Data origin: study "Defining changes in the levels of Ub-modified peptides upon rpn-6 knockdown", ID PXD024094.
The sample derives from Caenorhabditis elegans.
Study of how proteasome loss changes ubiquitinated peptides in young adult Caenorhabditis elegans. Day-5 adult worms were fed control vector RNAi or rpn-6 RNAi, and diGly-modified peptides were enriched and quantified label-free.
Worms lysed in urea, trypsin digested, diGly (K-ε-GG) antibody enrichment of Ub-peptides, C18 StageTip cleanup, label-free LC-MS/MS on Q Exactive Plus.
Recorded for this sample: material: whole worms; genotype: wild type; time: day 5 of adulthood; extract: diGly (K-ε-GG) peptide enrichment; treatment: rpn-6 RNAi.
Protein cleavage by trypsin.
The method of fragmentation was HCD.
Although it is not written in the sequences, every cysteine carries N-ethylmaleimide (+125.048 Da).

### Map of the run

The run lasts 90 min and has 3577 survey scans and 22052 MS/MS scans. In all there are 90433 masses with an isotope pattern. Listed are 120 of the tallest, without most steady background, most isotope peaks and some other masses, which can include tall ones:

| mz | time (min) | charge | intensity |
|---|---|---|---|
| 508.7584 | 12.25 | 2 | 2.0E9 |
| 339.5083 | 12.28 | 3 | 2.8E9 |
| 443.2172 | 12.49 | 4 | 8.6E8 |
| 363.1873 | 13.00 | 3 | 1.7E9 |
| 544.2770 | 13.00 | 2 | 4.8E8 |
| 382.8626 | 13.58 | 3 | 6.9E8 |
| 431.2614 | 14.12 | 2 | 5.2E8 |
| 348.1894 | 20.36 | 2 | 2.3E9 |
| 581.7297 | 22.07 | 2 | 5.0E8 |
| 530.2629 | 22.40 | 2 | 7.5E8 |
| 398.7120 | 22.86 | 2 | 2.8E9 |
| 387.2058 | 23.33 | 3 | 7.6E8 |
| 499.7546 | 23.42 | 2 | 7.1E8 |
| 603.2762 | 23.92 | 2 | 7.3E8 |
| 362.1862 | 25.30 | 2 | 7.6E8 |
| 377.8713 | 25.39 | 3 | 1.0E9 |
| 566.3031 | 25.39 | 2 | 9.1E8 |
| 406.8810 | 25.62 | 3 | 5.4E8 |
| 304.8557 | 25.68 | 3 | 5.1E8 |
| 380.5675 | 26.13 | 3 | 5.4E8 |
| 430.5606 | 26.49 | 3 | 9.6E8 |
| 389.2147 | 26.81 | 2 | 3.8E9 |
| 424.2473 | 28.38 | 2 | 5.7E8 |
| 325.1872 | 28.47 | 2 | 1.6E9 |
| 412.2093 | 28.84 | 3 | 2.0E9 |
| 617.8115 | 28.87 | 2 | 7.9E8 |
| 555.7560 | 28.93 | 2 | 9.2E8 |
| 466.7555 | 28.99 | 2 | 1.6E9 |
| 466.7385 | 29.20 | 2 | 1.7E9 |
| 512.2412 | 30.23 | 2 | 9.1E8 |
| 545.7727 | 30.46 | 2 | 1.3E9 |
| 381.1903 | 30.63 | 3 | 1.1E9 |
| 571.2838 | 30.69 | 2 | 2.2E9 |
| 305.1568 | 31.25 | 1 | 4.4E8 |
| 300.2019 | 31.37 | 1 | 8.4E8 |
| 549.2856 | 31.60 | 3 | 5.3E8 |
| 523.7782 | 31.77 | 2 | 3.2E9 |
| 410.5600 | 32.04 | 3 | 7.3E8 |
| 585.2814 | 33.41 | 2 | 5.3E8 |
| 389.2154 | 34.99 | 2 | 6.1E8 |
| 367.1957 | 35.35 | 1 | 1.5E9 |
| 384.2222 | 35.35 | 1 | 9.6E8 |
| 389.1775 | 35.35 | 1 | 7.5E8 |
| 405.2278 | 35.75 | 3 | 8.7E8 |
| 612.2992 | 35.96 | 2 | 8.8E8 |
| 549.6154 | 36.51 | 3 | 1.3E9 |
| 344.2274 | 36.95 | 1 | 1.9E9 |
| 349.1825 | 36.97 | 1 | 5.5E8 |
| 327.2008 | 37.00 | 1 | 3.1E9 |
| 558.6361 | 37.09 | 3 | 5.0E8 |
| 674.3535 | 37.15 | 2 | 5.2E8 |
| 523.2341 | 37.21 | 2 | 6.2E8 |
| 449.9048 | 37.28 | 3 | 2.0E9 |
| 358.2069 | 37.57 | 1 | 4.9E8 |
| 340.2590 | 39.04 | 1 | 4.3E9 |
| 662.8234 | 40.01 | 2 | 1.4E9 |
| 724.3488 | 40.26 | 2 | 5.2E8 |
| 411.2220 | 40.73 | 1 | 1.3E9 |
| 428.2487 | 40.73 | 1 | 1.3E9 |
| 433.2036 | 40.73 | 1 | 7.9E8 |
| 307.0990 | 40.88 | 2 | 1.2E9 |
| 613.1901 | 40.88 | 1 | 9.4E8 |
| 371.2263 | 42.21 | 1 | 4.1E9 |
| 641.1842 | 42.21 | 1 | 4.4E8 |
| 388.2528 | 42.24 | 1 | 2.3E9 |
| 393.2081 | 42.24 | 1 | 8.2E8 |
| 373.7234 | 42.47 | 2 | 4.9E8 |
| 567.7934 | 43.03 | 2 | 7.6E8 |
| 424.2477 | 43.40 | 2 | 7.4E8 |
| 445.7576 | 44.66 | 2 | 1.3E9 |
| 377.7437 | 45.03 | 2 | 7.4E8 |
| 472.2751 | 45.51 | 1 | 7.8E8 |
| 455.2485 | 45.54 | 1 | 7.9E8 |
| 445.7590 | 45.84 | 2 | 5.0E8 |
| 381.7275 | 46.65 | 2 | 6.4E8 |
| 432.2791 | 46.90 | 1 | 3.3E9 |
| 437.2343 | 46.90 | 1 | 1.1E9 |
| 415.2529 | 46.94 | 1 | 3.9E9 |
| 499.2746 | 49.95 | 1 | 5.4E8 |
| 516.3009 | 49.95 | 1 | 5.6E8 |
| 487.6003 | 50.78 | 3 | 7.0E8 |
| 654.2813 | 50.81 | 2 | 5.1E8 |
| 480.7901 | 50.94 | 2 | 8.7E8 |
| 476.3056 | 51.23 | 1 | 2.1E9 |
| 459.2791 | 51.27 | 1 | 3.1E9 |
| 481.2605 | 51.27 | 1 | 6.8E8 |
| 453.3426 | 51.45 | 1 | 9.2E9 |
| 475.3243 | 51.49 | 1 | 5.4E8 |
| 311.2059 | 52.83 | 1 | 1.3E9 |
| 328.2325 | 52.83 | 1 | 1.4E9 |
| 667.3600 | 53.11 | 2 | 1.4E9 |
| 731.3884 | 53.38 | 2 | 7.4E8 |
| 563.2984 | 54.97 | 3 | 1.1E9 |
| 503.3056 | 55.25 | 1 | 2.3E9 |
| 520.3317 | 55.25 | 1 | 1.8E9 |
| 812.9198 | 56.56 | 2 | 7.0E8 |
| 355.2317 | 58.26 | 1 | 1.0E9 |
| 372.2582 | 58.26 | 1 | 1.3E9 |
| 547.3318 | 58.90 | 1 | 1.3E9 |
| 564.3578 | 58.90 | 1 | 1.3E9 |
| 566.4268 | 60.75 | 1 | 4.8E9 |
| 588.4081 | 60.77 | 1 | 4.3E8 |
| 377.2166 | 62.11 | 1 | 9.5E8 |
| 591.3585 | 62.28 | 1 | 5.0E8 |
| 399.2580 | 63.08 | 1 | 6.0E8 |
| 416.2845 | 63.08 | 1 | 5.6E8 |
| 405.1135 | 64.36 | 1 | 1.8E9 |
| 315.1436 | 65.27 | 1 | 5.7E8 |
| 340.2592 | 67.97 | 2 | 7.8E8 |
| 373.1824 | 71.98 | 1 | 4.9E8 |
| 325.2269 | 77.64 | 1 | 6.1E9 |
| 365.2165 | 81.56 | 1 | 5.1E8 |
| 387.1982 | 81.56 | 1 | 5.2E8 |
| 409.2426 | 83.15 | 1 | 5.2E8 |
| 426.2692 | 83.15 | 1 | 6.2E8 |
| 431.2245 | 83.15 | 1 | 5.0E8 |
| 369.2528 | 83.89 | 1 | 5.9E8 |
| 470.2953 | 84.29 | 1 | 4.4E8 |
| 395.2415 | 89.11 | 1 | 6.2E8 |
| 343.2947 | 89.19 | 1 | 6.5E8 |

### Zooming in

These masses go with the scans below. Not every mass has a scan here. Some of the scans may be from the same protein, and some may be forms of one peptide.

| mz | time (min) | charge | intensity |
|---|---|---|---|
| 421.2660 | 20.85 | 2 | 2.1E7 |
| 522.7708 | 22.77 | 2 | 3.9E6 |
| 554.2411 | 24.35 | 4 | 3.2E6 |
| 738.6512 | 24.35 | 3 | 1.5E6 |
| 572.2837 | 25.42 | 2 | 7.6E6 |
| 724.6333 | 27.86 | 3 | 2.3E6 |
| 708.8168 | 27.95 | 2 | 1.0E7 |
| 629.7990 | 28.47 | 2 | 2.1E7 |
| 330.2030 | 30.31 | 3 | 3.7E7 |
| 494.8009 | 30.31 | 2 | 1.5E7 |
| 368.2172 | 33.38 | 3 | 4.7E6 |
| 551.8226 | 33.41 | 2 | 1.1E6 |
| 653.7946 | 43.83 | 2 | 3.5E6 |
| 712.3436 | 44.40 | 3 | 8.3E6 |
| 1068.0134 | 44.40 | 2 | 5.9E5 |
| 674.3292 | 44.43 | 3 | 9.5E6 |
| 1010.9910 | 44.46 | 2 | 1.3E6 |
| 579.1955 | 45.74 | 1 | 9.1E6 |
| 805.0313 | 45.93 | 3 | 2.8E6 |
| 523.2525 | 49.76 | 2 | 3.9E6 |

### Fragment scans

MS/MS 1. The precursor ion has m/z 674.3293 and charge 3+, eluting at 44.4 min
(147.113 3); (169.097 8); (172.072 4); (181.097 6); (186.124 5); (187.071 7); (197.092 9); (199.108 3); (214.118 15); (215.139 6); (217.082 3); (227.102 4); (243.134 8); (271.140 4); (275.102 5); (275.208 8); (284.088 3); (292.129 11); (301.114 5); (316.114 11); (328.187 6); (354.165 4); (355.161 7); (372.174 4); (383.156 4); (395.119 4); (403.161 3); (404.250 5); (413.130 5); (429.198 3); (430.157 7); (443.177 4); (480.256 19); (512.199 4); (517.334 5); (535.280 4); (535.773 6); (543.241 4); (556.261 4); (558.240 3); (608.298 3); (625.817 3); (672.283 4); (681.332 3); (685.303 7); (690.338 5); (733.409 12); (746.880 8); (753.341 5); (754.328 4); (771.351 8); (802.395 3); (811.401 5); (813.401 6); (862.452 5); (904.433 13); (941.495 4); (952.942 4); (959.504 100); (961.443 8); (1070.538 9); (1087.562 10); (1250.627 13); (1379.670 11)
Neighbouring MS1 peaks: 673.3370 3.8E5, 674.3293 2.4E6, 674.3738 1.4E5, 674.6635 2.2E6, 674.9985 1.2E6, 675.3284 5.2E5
Leading candidate: VNGEEIEYQPESEIEKK
Conf.: confident, 99%
Annotated peaks:
147.113,y1
172.072,internal NG
186.124,a2
187.071,internal GE
197.092,b2-NH3
199.108,internal PE-CO
214.118,b2
215.139,internal EI-CO
217.082,internal ES
227.102,internal PE
243.134,internal EI
271.140,b3
275.208,y2
292.129,internal YQ
301.114,internal NGE
316.114,internal GEE
354.165,internal EEI-H2O
355.161,internal QPE
372.174,internal EEI
383.156,b4-NH3
404.250,y3
429.198,internal GEEI
430.157,internal NGEE
443.177,internal PESE
480.256,y8++
512.199,b5-NH3
517.334,y4
535.280,y9-H2O++
535.773,y9-NH3++
556.261,internal PESEI
625.817,y10++
681.332,y11-H2O++
685.303,internal PESEIE
690.338,y11++
733.409,y6
746.880,y12++
753.341,b7-H2O
754.328,b7-NH3
771.351,b7
802.395,y13-H2O++
811.401,y13++
862.452,y7
904.433,y15++
941.495,y8-H2O
952.942,y16-NH3++
959.504,y8
1070.538,y9-NH3
1087.562,y9
1250.627,y10
1379.670,y11

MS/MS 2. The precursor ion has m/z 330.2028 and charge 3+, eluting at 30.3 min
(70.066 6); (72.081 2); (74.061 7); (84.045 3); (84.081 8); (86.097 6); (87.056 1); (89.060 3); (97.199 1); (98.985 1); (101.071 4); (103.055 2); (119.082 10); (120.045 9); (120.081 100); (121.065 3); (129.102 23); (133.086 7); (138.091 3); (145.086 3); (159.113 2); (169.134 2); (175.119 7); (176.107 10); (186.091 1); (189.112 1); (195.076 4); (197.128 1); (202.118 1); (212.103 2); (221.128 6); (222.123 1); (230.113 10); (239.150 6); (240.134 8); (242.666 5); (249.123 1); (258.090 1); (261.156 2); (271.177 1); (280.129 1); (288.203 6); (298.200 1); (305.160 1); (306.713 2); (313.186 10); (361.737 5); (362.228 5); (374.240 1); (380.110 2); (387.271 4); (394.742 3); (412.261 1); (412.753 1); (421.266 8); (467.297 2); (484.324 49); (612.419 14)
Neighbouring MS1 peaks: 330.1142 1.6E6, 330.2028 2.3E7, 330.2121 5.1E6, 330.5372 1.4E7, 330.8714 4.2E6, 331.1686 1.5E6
Leading candidate: FTQKPVLR
Conf.: confident, 99%
Annotated peaks:
70.066,imm. P
72.081,imm. V
74.061,imm. T
84.045,imm. Q-NH3
84.081,imm. K-NH3
86.097,imm. L/I
101.071,imm. Q
120.081,imm. F
169.134,internal PV-CO
175.119,y1
197.128,internal PV
202.118,internal TQ-CO
212.103,internal TQ-H2O
221.128,a2
230.113,internal TQ
242.666,y4++
249.123,b2
271.177,y2-NH3
288.203,y2
298.200,y5-NH3++
306.713,y5++
362.228,y6-NH3++
387.271,y3
412.261,y7-H2O++
412.753,y7-NH3++
421.266,y7++
467.297,y4-NH3
484.324,y4
612.419,y5

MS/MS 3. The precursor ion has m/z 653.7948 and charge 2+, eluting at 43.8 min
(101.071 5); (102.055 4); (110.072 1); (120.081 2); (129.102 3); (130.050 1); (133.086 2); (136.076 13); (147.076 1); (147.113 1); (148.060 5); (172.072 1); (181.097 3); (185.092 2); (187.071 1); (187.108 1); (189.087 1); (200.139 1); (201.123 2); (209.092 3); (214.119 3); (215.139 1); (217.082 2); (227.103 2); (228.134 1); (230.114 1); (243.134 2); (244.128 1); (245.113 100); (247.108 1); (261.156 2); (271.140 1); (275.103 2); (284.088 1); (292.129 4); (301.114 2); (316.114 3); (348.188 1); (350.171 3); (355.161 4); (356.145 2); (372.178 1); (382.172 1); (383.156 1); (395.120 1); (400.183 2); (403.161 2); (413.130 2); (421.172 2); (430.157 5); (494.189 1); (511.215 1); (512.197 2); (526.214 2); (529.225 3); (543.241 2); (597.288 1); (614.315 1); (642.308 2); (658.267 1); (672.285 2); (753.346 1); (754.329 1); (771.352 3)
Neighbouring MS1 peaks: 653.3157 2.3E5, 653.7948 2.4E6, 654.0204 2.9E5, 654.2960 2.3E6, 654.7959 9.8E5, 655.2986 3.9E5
Relative to scan 1, the neutral mass is about 714.39 Da lighter. Recurring here: scan 1's b2, b3 and b7. Shifted by that mass: scan 1's y7 to 148.060 (y1 here), y8 to 245.113 (y2 here).
Leading candidate: VNGEEIEYQPE
Conf.: confident, 99%
Annotated peaks:
101.071,imm. Q
102.055,imm. E
130.050,y1-H2O
136.076,imm. Y
148.060,y1
172.072,internal NG
187.071,internal GE
214.119,b2
215.139,internal EI-CO
227.103,y2-H2O
243.134,internal EI
245.113,y2
271.140,b3
292.129,internal YQ
301.114,internal NGE
316.114,internal GEE
355.161,y3-H2O
356.145,y3-NH3
372.178,internal EEI
382.172,b4-H2O
383.156,b4-NH3
400.183,b4
403.161,internal EYQ-H2O
421.172,internal EYQ
430.157,internal NGEE
511.215,b5-H2O
512.197,b5-NH3
529.225,b5
614.315,a6
642.308,b6
753.346,b7-H2O
754.329,b7-NH3
771.352,b7

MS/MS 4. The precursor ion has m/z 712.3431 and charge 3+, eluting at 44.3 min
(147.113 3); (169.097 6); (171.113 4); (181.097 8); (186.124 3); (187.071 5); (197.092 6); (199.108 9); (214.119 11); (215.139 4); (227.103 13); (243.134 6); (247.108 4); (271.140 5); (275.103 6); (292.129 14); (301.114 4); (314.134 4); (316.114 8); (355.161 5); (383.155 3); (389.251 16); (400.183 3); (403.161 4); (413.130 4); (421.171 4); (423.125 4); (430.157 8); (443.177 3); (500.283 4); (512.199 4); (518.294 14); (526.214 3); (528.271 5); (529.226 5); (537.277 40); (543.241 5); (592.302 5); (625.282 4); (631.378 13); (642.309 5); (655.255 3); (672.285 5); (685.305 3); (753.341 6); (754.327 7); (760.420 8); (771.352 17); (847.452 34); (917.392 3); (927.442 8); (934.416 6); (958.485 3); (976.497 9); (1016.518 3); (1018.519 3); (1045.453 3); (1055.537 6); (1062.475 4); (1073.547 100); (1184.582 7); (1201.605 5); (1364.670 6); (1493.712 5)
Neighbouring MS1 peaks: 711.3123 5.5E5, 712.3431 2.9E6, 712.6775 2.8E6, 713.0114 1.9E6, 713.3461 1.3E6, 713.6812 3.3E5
Against scan 1, this peptide measures about 114.04 Da heavier. The peaks in common include that scan's b2, b3, b7 and y1. Shifted by that mass: that scan's y2 to 389.251, y3 to 518.294, y4 to 631.378, y6 to 847.452, y7 to 976.497.
Leading candidate: VNGEEIEYQPESEIEK(gg)K
Conf.: confident, 99%
Annotated peaks:
147.113,y1
186.124,a2
187.071,internal GE
197.092,b2-NH3
199.108,internal PE-CO
214.119,b2
215.139,internal EI-CO
227.103,internal PE
243.134,internal EI
271.140,b3
292.129,internal YQ
301.114,internal NGE
314.134,internal PES
316.114,internal GEE
355.161,internal QPE
383.155,b4-NH3
389.251,y2
400.183,b4
403.161,internal EYQ-H2O
421.171,internal EYQ
430.157,internal NGEE
443.177,internal PESE
500.283,y3-H2O
512.199,b5-NH3
518.294,y3
528.271,y8-H2O++
529.226,b5
537.277,y8++
592.302,y9-H2O++
625.282,b6-NH3
631.378,y4
642.309,b6
685.305,internal PESEIE
753.341,b7-H2O
754.327,b7-NH3
760.420,y5
771.352,b7
847.452,y6
917.392,b8-NH3
934.416,b8
958.485,y7-H2O
976.497,y7
1045.453,b9-NH3
1055.537,y8-H2O
1062.475,b9
1073.547,y8
1184.582,y9-NH3
1201.605,y9
1364.670,y10
1493.712,y11

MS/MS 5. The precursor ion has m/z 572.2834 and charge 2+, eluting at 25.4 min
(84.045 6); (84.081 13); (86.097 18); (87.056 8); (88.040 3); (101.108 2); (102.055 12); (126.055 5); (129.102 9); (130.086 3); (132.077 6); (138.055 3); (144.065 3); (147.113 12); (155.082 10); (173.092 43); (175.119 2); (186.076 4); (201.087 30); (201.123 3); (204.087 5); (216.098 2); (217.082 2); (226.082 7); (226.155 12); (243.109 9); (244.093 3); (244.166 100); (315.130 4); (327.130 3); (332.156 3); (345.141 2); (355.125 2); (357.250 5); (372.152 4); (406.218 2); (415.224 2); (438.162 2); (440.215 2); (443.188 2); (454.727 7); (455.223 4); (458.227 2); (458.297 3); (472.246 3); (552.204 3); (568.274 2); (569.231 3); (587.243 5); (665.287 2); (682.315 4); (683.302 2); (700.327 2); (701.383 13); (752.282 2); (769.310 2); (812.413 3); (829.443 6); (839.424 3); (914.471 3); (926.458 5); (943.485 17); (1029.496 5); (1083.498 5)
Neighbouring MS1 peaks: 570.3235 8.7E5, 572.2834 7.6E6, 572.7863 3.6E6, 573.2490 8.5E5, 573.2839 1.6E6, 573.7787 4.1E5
Leading candidate: AENQENTIPK
Conf.: confident, 99%
Annotated peaks:
84.045,imm. E-H2O
84.081,imm. K-NH3
86.097,imm. L/I
87.056,imm. N
101.108,imm. K
102.055,imm. E
129.102,y1-H2O
130.086,y1-NH3
147.113,y1
173.092,a2
201.087,b2
216.098,internal NT
226.082,internal EN-H2O
226.155,y2-H2O
243.109,internal NQ
244.093,internal EN
244.166,y2
315.130,b3
327.130,internal ENT-H2O
345.141,internal ENT
357.250,y3
372.152,internal ENQ
406.218,y7-H2O++
415.224,y7++
443.188,b4
458.227,internal ENTI
458.297,y4
472.246,y8++
701.383,y6
769.310,b7-H2O
812.413,y7-NH3
829.443,y7
926.458,y8-NH3
943.485,y8

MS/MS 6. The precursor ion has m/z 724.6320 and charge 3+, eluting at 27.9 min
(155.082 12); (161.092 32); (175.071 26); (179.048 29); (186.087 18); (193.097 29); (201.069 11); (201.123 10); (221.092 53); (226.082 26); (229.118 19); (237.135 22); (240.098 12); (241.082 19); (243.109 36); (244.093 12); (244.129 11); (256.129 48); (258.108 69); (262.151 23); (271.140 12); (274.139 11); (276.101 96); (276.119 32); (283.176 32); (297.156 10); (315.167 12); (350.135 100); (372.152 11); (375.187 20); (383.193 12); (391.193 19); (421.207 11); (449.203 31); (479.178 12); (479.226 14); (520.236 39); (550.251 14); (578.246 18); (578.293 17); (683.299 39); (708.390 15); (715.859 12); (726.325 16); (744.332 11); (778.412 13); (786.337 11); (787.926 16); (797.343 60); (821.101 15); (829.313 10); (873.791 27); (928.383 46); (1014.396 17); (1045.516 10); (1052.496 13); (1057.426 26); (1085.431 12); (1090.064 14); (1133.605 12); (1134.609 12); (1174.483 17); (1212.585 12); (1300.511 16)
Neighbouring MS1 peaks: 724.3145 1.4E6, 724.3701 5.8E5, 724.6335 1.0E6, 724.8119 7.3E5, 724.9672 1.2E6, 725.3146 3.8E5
Leading candidate: NQEEEK(gg)DQEMNYEESR
Conf.: confident, 99%
Annotated peaks:
226.082,b2-NH3
243.109,b2
262.151,y2
372.152,b3
391.193,y3
520.236,y4
683.299,y5
797.343,y6
928.383,y7
1057.426,y8
1300.511,y10

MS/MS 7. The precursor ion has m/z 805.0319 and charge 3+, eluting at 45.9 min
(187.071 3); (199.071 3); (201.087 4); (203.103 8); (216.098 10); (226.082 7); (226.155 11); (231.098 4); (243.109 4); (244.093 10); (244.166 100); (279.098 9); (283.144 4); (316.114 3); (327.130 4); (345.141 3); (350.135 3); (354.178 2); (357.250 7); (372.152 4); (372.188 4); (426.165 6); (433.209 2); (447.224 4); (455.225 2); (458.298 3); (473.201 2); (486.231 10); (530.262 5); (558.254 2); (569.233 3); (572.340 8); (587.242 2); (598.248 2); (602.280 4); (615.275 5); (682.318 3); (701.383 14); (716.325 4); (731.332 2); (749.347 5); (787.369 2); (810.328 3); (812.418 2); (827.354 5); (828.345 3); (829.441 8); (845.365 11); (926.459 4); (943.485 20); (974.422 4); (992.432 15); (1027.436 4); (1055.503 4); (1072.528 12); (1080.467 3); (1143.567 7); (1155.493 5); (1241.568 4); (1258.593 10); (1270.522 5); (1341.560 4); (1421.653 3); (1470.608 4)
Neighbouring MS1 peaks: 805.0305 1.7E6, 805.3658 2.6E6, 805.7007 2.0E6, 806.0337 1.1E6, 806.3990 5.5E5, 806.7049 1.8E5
Against scan 5, the neutral mass is about 1269.52 Da heavier. Recurring here: scan 5's y2, y3, y4, y6, y7 and y8. Moved by the same mass: scan 5's b2 to 1470.608 (b11 here).
Leading candidate: NEK(gg)ETEFYDAENQENTIPK
Conf.: confident, 99%
Annotated peaks:
187.071,internal DA
201.087,internal AE
203.103,internal ET-CO
216.098,a2
226.082,b2-H2O
226.155,y2-H2O
231.098,internal ET
243.109,internal NQ
244.093,b2
244.166,y2
279.098,internal YD
316.114,internal DAE
327.130,internal ENT-H2O
345.141,internal ENT
350.135,internal YDA
354.178,internal EK(gg)-H2O
357.250,y3
372.152,internal ENQ
372.188,internal EK(gg)
426.165,internal FYD
458.298,y4
473.201,internal QENT
486.231,b3
572.340,y5
598.248,b4-NH3
602.280,internal EK(gg)ET
615.275,b4
701.383,y6
716.325,b5
812.418,y7-NH3
827.354,b6-H2O
828.345,b6-NH3
829.441,y7
845.365,b6
926.459,y8-NH3
943.485,y8
974.422,b7-H2O
992.432,b7
1055.503,y9-NH3
1072.528,y9
1143.567,y10
1155.493,b8
1241.568,y11-NH3
1258.593,y11
1270.522,b9
1341.560,b10
1421.653,y12
1470.608,b11

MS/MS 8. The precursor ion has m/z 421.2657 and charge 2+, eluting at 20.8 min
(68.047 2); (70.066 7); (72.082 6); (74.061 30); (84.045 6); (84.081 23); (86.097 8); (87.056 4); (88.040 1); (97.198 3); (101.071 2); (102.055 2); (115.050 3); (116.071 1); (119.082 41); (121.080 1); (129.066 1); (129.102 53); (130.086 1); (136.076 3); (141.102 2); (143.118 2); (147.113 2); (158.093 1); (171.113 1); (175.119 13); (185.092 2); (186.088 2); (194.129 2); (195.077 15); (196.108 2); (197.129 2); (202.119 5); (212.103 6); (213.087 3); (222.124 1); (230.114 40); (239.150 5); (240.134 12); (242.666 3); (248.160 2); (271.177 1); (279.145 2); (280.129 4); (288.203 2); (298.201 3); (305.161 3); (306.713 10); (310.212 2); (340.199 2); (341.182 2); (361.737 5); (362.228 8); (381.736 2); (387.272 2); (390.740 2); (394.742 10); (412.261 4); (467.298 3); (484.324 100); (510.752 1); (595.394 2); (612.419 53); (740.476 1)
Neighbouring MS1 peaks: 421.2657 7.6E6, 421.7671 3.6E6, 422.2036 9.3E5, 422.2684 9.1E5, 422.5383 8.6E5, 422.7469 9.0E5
Compared with scan 2, this peptide measures about 147.07 Da lighter. The peaks in common include that scan's y1, y2, y3, y4, y4++, y5 and y5++.
Leading candidate: TQKPVLR
Conf.: confident, 99%
Annotated peaks:
70.066,imm. P
72.082,imm. V
74.061,a1
84.045,imm. Q-NH3
84.081,imm. K-NH3
86.097,imm. L/I
101.071,imm. Q
158.093,y1-NH3
175.119,y1
197.129,internal PV
202.119,a2
212.103,b2-H2O
213.087,b2-NH3
230.114,b2
242.666,y4++
271.177,y2-NH3
288.203,y2
298.201,y5-NH3++
306.713,y5++
310.212,internal PVL
340.199,b3-H2O
341.182,b3-NH3
362.228,y6-NH3++
387.272,y3
412.261,prec-H2O++
467.298,y4-NH3
484.324,y4
595.394,y5-NH3
612.419,y5
740.476,y6

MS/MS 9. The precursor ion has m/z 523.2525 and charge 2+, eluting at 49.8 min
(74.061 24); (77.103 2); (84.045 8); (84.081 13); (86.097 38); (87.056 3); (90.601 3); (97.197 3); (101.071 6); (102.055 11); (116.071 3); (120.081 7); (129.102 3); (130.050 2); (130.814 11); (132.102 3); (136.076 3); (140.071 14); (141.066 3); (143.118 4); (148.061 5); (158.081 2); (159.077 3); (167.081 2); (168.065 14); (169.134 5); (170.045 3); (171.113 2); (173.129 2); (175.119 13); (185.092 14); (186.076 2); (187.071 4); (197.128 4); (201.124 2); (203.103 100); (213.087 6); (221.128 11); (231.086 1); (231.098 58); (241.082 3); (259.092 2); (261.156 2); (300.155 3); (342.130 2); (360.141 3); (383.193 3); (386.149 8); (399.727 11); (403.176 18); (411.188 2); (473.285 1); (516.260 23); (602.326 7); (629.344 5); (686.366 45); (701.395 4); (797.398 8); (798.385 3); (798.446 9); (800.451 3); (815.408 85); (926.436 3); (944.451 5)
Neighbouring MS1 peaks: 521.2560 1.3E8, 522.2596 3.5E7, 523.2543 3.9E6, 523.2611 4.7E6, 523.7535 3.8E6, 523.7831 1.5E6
Leading candidate: TEEGLICR
Conf.: confident, 99%
Annotated peaks:
74.061,a1
84.045,imm. E-H2O
86.097,imm. L/I
102.055,imm. E
143.118,internal GL-CO
159.077,internal EG-CO
171.113,internal GL
175.119,y1
187.071,internal EG
203.103,a2
213.087,b2-H2O
231.098,b2
241.082,internal EE-H2O
259.092,internal EE
300.155,internal EGL
342.130,b3-H2O
360.141,b3
386.149,y2-NH3
403.176,y2
516.260,y3
629.344,y4
686.366,y5
797.398,y6-H2O
798.385,y6-NH3
815.408,y6
926.436,y7-H2O
944.451,y7

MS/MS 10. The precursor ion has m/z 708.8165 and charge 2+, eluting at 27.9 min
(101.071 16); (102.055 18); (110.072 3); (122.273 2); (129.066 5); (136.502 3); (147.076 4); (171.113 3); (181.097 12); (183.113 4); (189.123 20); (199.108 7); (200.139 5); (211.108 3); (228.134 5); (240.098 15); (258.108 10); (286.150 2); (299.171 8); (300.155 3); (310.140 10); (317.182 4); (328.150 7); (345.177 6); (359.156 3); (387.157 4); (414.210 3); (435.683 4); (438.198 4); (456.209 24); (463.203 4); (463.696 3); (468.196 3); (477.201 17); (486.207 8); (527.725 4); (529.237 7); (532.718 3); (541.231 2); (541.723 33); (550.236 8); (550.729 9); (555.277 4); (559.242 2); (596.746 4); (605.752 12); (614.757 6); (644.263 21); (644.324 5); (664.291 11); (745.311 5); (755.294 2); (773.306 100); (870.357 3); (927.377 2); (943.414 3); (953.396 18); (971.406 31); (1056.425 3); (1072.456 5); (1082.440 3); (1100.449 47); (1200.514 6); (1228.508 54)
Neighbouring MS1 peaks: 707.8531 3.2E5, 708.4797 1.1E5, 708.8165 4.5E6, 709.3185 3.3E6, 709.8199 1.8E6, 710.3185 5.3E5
Leading candidate: REQDDEPTEQVA
Conf.: confident, 99%
Annotated peaks:
101.071,imm. Q
102.055,imm. E
171.113,y2-H2O
181.097,internal PT-H2O
189.123,y2
199.108,internal PT
200.139,internal QV-CO
228.134,internal QV
240.098,internal EQ-H2O
258.108,internal EQ
286.150,b2
299.171,y3-H2O
300.155,y3-NH3
310.140,internal EPT-H2O
317.182,y3
328.150,internal EPT
359.156,internal TEQ
387.157,b6++
414.210,b3
435.683,b7++
456.209,internal PTEQ
477.201,b8-H2O++
486.207,b8++
529.237,b4
541.723,b9-H2O++
550.729,b9++
555.277,internal PTEQV
605.752,b10-H2O++
614.757,b10++
644.263,b5
644.324,y6
664.291,b11++
745.311,a6
755.294,b6-H2O
773.306,b6
870.357,b7
943.414,a8
953.396,b8-H2O
971.406,b8
1072.456,a9
1082.440,b9-H2O
1100.449,b9
1200.514,a10
1228.508,b10

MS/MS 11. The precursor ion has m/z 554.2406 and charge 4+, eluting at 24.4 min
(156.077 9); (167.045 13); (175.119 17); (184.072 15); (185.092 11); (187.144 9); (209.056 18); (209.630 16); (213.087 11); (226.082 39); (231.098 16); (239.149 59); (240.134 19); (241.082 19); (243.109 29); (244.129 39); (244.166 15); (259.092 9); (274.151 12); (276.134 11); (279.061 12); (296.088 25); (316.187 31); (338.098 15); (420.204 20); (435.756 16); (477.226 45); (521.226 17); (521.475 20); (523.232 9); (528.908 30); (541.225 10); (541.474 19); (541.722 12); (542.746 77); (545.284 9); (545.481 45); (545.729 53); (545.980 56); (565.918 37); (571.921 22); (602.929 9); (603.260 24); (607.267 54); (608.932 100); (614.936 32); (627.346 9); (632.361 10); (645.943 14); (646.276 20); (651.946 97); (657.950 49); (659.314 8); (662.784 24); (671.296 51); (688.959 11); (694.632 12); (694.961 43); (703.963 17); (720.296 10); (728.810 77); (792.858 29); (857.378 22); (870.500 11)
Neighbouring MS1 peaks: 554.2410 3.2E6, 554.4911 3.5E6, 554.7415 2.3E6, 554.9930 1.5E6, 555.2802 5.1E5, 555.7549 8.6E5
Leading candidate: NQEEEKDQEMNYEESRR
Conf.: confident, 99%
Annotated peaks:
175.119,y1
209.630,y3++
226.082,b2-NH3
243.109,b2
274.151,y4++
420.204,y6++
477.226,y7++
528.908,y12+++
542.746,y8++
571.921,y13+++
607.267,y9++
614.936,y14+++
657.950,y15+++
659.314,y5-NH3
662.784,y10-NH3++
671.296,y10++
720.296,y11-NH3++
728.810,y11++
792.858,y12++
857.378,y13++

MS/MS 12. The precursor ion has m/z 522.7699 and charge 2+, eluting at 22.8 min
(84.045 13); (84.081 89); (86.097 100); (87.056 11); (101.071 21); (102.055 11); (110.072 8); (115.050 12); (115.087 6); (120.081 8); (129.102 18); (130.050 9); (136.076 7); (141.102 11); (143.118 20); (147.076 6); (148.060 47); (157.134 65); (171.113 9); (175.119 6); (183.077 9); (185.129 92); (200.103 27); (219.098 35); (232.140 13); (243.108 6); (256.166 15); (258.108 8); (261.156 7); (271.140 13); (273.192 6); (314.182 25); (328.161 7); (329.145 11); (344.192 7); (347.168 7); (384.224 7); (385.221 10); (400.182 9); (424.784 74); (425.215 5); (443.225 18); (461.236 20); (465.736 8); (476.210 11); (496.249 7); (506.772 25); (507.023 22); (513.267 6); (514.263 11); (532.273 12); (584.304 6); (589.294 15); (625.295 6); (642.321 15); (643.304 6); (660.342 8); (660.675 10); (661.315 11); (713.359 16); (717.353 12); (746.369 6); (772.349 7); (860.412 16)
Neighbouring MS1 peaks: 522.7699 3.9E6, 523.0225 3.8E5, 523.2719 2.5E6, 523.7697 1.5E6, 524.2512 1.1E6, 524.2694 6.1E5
Leading candidate: LAAQEAK(gg)AE
Conf.: confident, 99%
Annotated peaks:
84.045,imm. E-H2O
86.097,imm. L/I
101.071,imm. Q
102.055,imm. E
130.050,y1-H2O
148.060,y1
157.134,a2
185.129,b2
200.103,internal AQ
219.098,y2
256.166,b3
258.108,internal QE
271.140,internal AAQ
314.182,internal AK(gg)
329.145,internal AQE
384.224,b4
385.221,internal AK(gg)A
400.182,internal AAQE
443.225,y3-H2O
461.236,y3
513.267,b5
514.263,y4-H2O
532.273,y4
584.304,b6
643.304,y5-H2O
661.315,y5
772.349,y6-NH3
860.412,y7

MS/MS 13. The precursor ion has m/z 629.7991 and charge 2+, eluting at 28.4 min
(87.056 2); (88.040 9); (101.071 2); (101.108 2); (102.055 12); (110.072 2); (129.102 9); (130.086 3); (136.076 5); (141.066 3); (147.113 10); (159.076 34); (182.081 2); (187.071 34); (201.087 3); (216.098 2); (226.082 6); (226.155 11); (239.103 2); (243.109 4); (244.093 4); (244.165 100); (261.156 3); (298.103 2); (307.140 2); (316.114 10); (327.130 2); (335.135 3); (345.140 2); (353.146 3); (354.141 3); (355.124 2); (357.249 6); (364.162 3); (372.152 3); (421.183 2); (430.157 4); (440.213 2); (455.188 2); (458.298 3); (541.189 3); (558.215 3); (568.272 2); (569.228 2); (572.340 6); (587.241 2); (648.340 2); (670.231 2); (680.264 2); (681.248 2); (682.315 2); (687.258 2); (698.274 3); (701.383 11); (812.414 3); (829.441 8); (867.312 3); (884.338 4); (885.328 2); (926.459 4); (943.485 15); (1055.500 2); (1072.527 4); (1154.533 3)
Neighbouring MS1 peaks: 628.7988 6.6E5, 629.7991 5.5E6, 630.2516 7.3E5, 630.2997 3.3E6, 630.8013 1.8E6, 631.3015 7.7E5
Relative to scan 5, this peptide measures about 115.03 Da heavier. Recurring here: scan 5's y1, y2, y3, y4, y6, y7 and y8. Shifted by that mass: scan 5's b2 to 316.114 (b3 here), b3 to 430.157 (b4 here), b4 to 558.215 (b5 here).
Leading candidate: DAENQENTIPK
Conf.: confident, 99%
Annotated peaks:
87.056,imm. N
88.040,a1
101.071,imm. Q
101.108,imm. K
102.055,imm. E
129.102,y1-H2O
130.086,y1-NH3
147.113,y1
159.076,a2
187.071,b2
201.087,internal AE
216.098,internal NT
226.082,internal EN-H2O
226.155,y2-H2O
243.109,internal NQ
244.093,internal EN
244.165,y2
298.103,b3-H2O
316.114,b3
327.130,internal ENT-H2O
345.140,internal ENT
354.141,internal ENQ-H2O
357.249,y3
372.152,internal ENQ
430.157,b4
458.298,y4
541.189,b5-NH3
558.215,b5
572.340,y5
670.231,b6-NH3
687.258,b6
701.383,y6
812.414,y7-NH3
829.441,y7
884.338,b8-H2O
885.328,b8-NH3
926.459,y8-NH3
943.485,y8
1055.500,y9-NH3
1072.527,y9

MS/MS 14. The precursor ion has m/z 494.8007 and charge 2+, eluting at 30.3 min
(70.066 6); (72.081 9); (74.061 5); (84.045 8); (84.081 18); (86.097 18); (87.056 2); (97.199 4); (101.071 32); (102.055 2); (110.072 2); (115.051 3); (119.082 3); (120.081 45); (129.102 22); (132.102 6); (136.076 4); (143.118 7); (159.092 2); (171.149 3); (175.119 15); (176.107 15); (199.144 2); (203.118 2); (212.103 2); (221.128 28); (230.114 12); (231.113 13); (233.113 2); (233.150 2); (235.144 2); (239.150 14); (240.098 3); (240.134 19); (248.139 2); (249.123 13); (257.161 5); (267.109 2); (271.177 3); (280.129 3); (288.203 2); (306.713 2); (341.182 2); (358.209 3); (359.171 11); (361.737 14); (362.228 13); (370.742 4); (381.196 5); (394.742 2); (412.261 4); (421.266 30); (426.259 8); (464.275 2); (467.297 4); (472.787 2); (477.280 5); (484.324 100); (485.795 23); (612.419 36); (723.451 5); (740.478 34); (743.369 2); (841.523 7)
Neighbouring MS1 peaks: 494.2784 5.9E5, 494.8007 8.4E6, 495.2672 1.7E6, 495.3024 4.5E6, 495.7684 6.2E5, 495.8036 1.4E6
Same neutral mass as scan 2, at another charge and at about the same time. The peaks in common include scan 2's b2, y1, y2, y4, y5, y5++ and y7++.
Leading candidate: FTQKPVLR
Conf.: confident, 99%
Annotated peaks:
70.066,imm. P
72.081,imm. V
74.061,imm. T
84.045,imm. Q-NH3
84.081,imm. K-NH3
86.097,imm. L/I
101.071,imm. Q
120.081,imm. F
175.119,y1
212.103,internal TQ-H2O
221.128,a2
230.114,internal TQ
231.113,b2-H2O
249.123,b2
257.161,internal QK
271.177,y2-NH3
288.203,y2
306.713,y5++
358.209,internal TQK
359.171,b3-H2O
362.228,y6-NH3++
370.742,y6++
412.261,y7-H2O++
421.266,y7++
467.297,y4-NH3
484.324,y4
485.795,prec-H2O++
612.419,y5
723.451,y6-NH3
740.478,y6
841.523,y7

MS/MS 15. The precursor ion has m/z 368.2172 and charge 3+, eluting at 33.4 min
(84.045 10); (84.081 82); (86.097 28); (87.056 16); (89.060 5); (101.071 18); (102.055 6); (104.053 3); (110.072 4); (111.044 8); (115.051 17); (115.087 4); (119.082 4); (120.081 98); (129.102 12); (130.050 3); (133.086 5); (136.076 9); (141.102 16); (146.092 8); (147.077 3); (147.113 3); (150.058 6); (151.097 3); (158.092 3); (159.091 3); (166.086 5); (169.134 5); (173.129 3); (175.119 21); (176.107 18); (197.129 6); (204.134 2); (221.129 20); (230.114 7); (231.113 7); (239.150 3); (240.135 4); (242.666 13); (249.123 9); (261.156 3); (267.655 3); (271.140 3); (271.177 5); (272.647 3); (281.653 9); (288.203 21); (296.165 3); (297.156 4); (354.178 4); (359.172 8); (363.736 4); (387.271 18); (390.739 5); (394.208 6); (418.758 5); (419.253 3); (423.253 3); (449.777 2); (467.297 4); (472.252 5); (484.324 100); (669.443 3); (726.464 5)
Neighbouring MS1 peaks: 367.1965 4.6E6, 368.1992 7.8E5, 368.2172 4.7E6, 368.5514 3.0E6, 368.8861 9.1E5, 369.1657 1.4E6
Compared with scan 14, this peptide measures about 114.04 Da heavier. The peaks in common include scan 14's b2, y1, y2 and y4. Moved by the same mass, divided by the ion's charge: scan 14's y5 to 726.464, y5++ to 363.736.
Leading candidate: FTQK(gg)PVLR
Conf.: confident, 99%
Annotated peaks:
84.045,imm. Q-NH3
86.097,imm. L/I
101.071,imm. Q
120.081,imm. F
158.092,y1-NH3
169.134,internal PV-CO
175.119,y1
197.129,internal PV
221.129,a2
230.114,internal TQ
231.113,b2-H2O
242.666,y4++
249.123,b2
271.177,y2-NH3
288.203,y2
359.172,b3-H2O
363.736,y5++
387.271,y3
419.253,y6-NH3++
467.297,y4-NH3
472.252,internal TQK(gg)
484.324,y4
726.464,y5

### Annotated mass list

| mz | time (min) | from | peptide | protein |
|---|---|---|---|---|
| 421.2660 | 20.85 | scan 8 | TQKPVLR | vit-6 |
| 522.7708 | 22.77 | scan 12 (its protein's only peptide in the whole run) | LAAQEAK(gg)AE | C24A3.2 (rests on one peptide) |
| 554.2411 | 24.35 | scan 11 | NQEEEKDQEMNYEESRR | vit-6 |
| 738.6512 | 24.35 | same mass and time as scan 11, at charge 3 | NQEEEKDQEMNYEESRR | vit-6 |
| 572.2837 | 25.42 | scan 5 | AENQENTIPK | vit-6 |
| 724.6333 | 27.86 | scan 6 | NQEEEK(gg)DQEMNYEESR | vit-6 |
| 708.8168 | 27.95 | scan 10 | REQDDEPTEQVA | vit-6 |
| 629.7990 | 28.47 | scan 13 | DAENQENTIPK | vit-6 |
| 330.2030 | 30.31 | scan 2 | FTQKPVLR | vit-6 |
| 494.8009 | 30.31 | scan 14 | FTQKPVLR | vit-6 |
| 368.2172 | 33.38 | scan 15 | FTQK(gg)PVLR | vit-6 |
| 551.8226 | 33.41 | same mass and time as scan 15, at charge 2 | FTQK(gg)PVLR | vit-6 |
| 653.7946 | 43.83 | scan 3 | VNGEEIEYQPE | vit-6 |
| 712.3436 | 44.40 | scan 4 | VNGEEIEYQPESEIEK(gg)K | vit-6 |
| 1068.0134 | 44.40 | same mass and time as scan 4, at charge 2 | VNGEEIEYQPESEIEK(gg)K | vit-6 |
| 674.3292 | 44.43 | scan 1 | VNGEEIEYQPESEIEKK | vit-6 |
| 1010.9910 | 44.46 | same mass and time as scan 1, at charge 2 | VNGEEIEYQPESEIEKK | vit-6 |
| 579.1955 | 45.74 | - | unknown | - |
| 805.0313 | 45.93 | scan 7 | NEK(gg)ETEFYDAENQENTIPK | vit-6 |
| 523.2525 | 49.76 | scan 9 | TEEGLICR | vit-6 |

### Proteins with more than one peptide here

- Scans 1, 2, 3, 4, 5, 6, 7, 8, 9, 10, 11, 13, 14 and 15: 11 peptides of Vitellogenin-6 (vit-6, P18948). These scans cover residues 1411-1435, 1484-1502, 1533-1560 and 1570-1577 of its 1651 residues.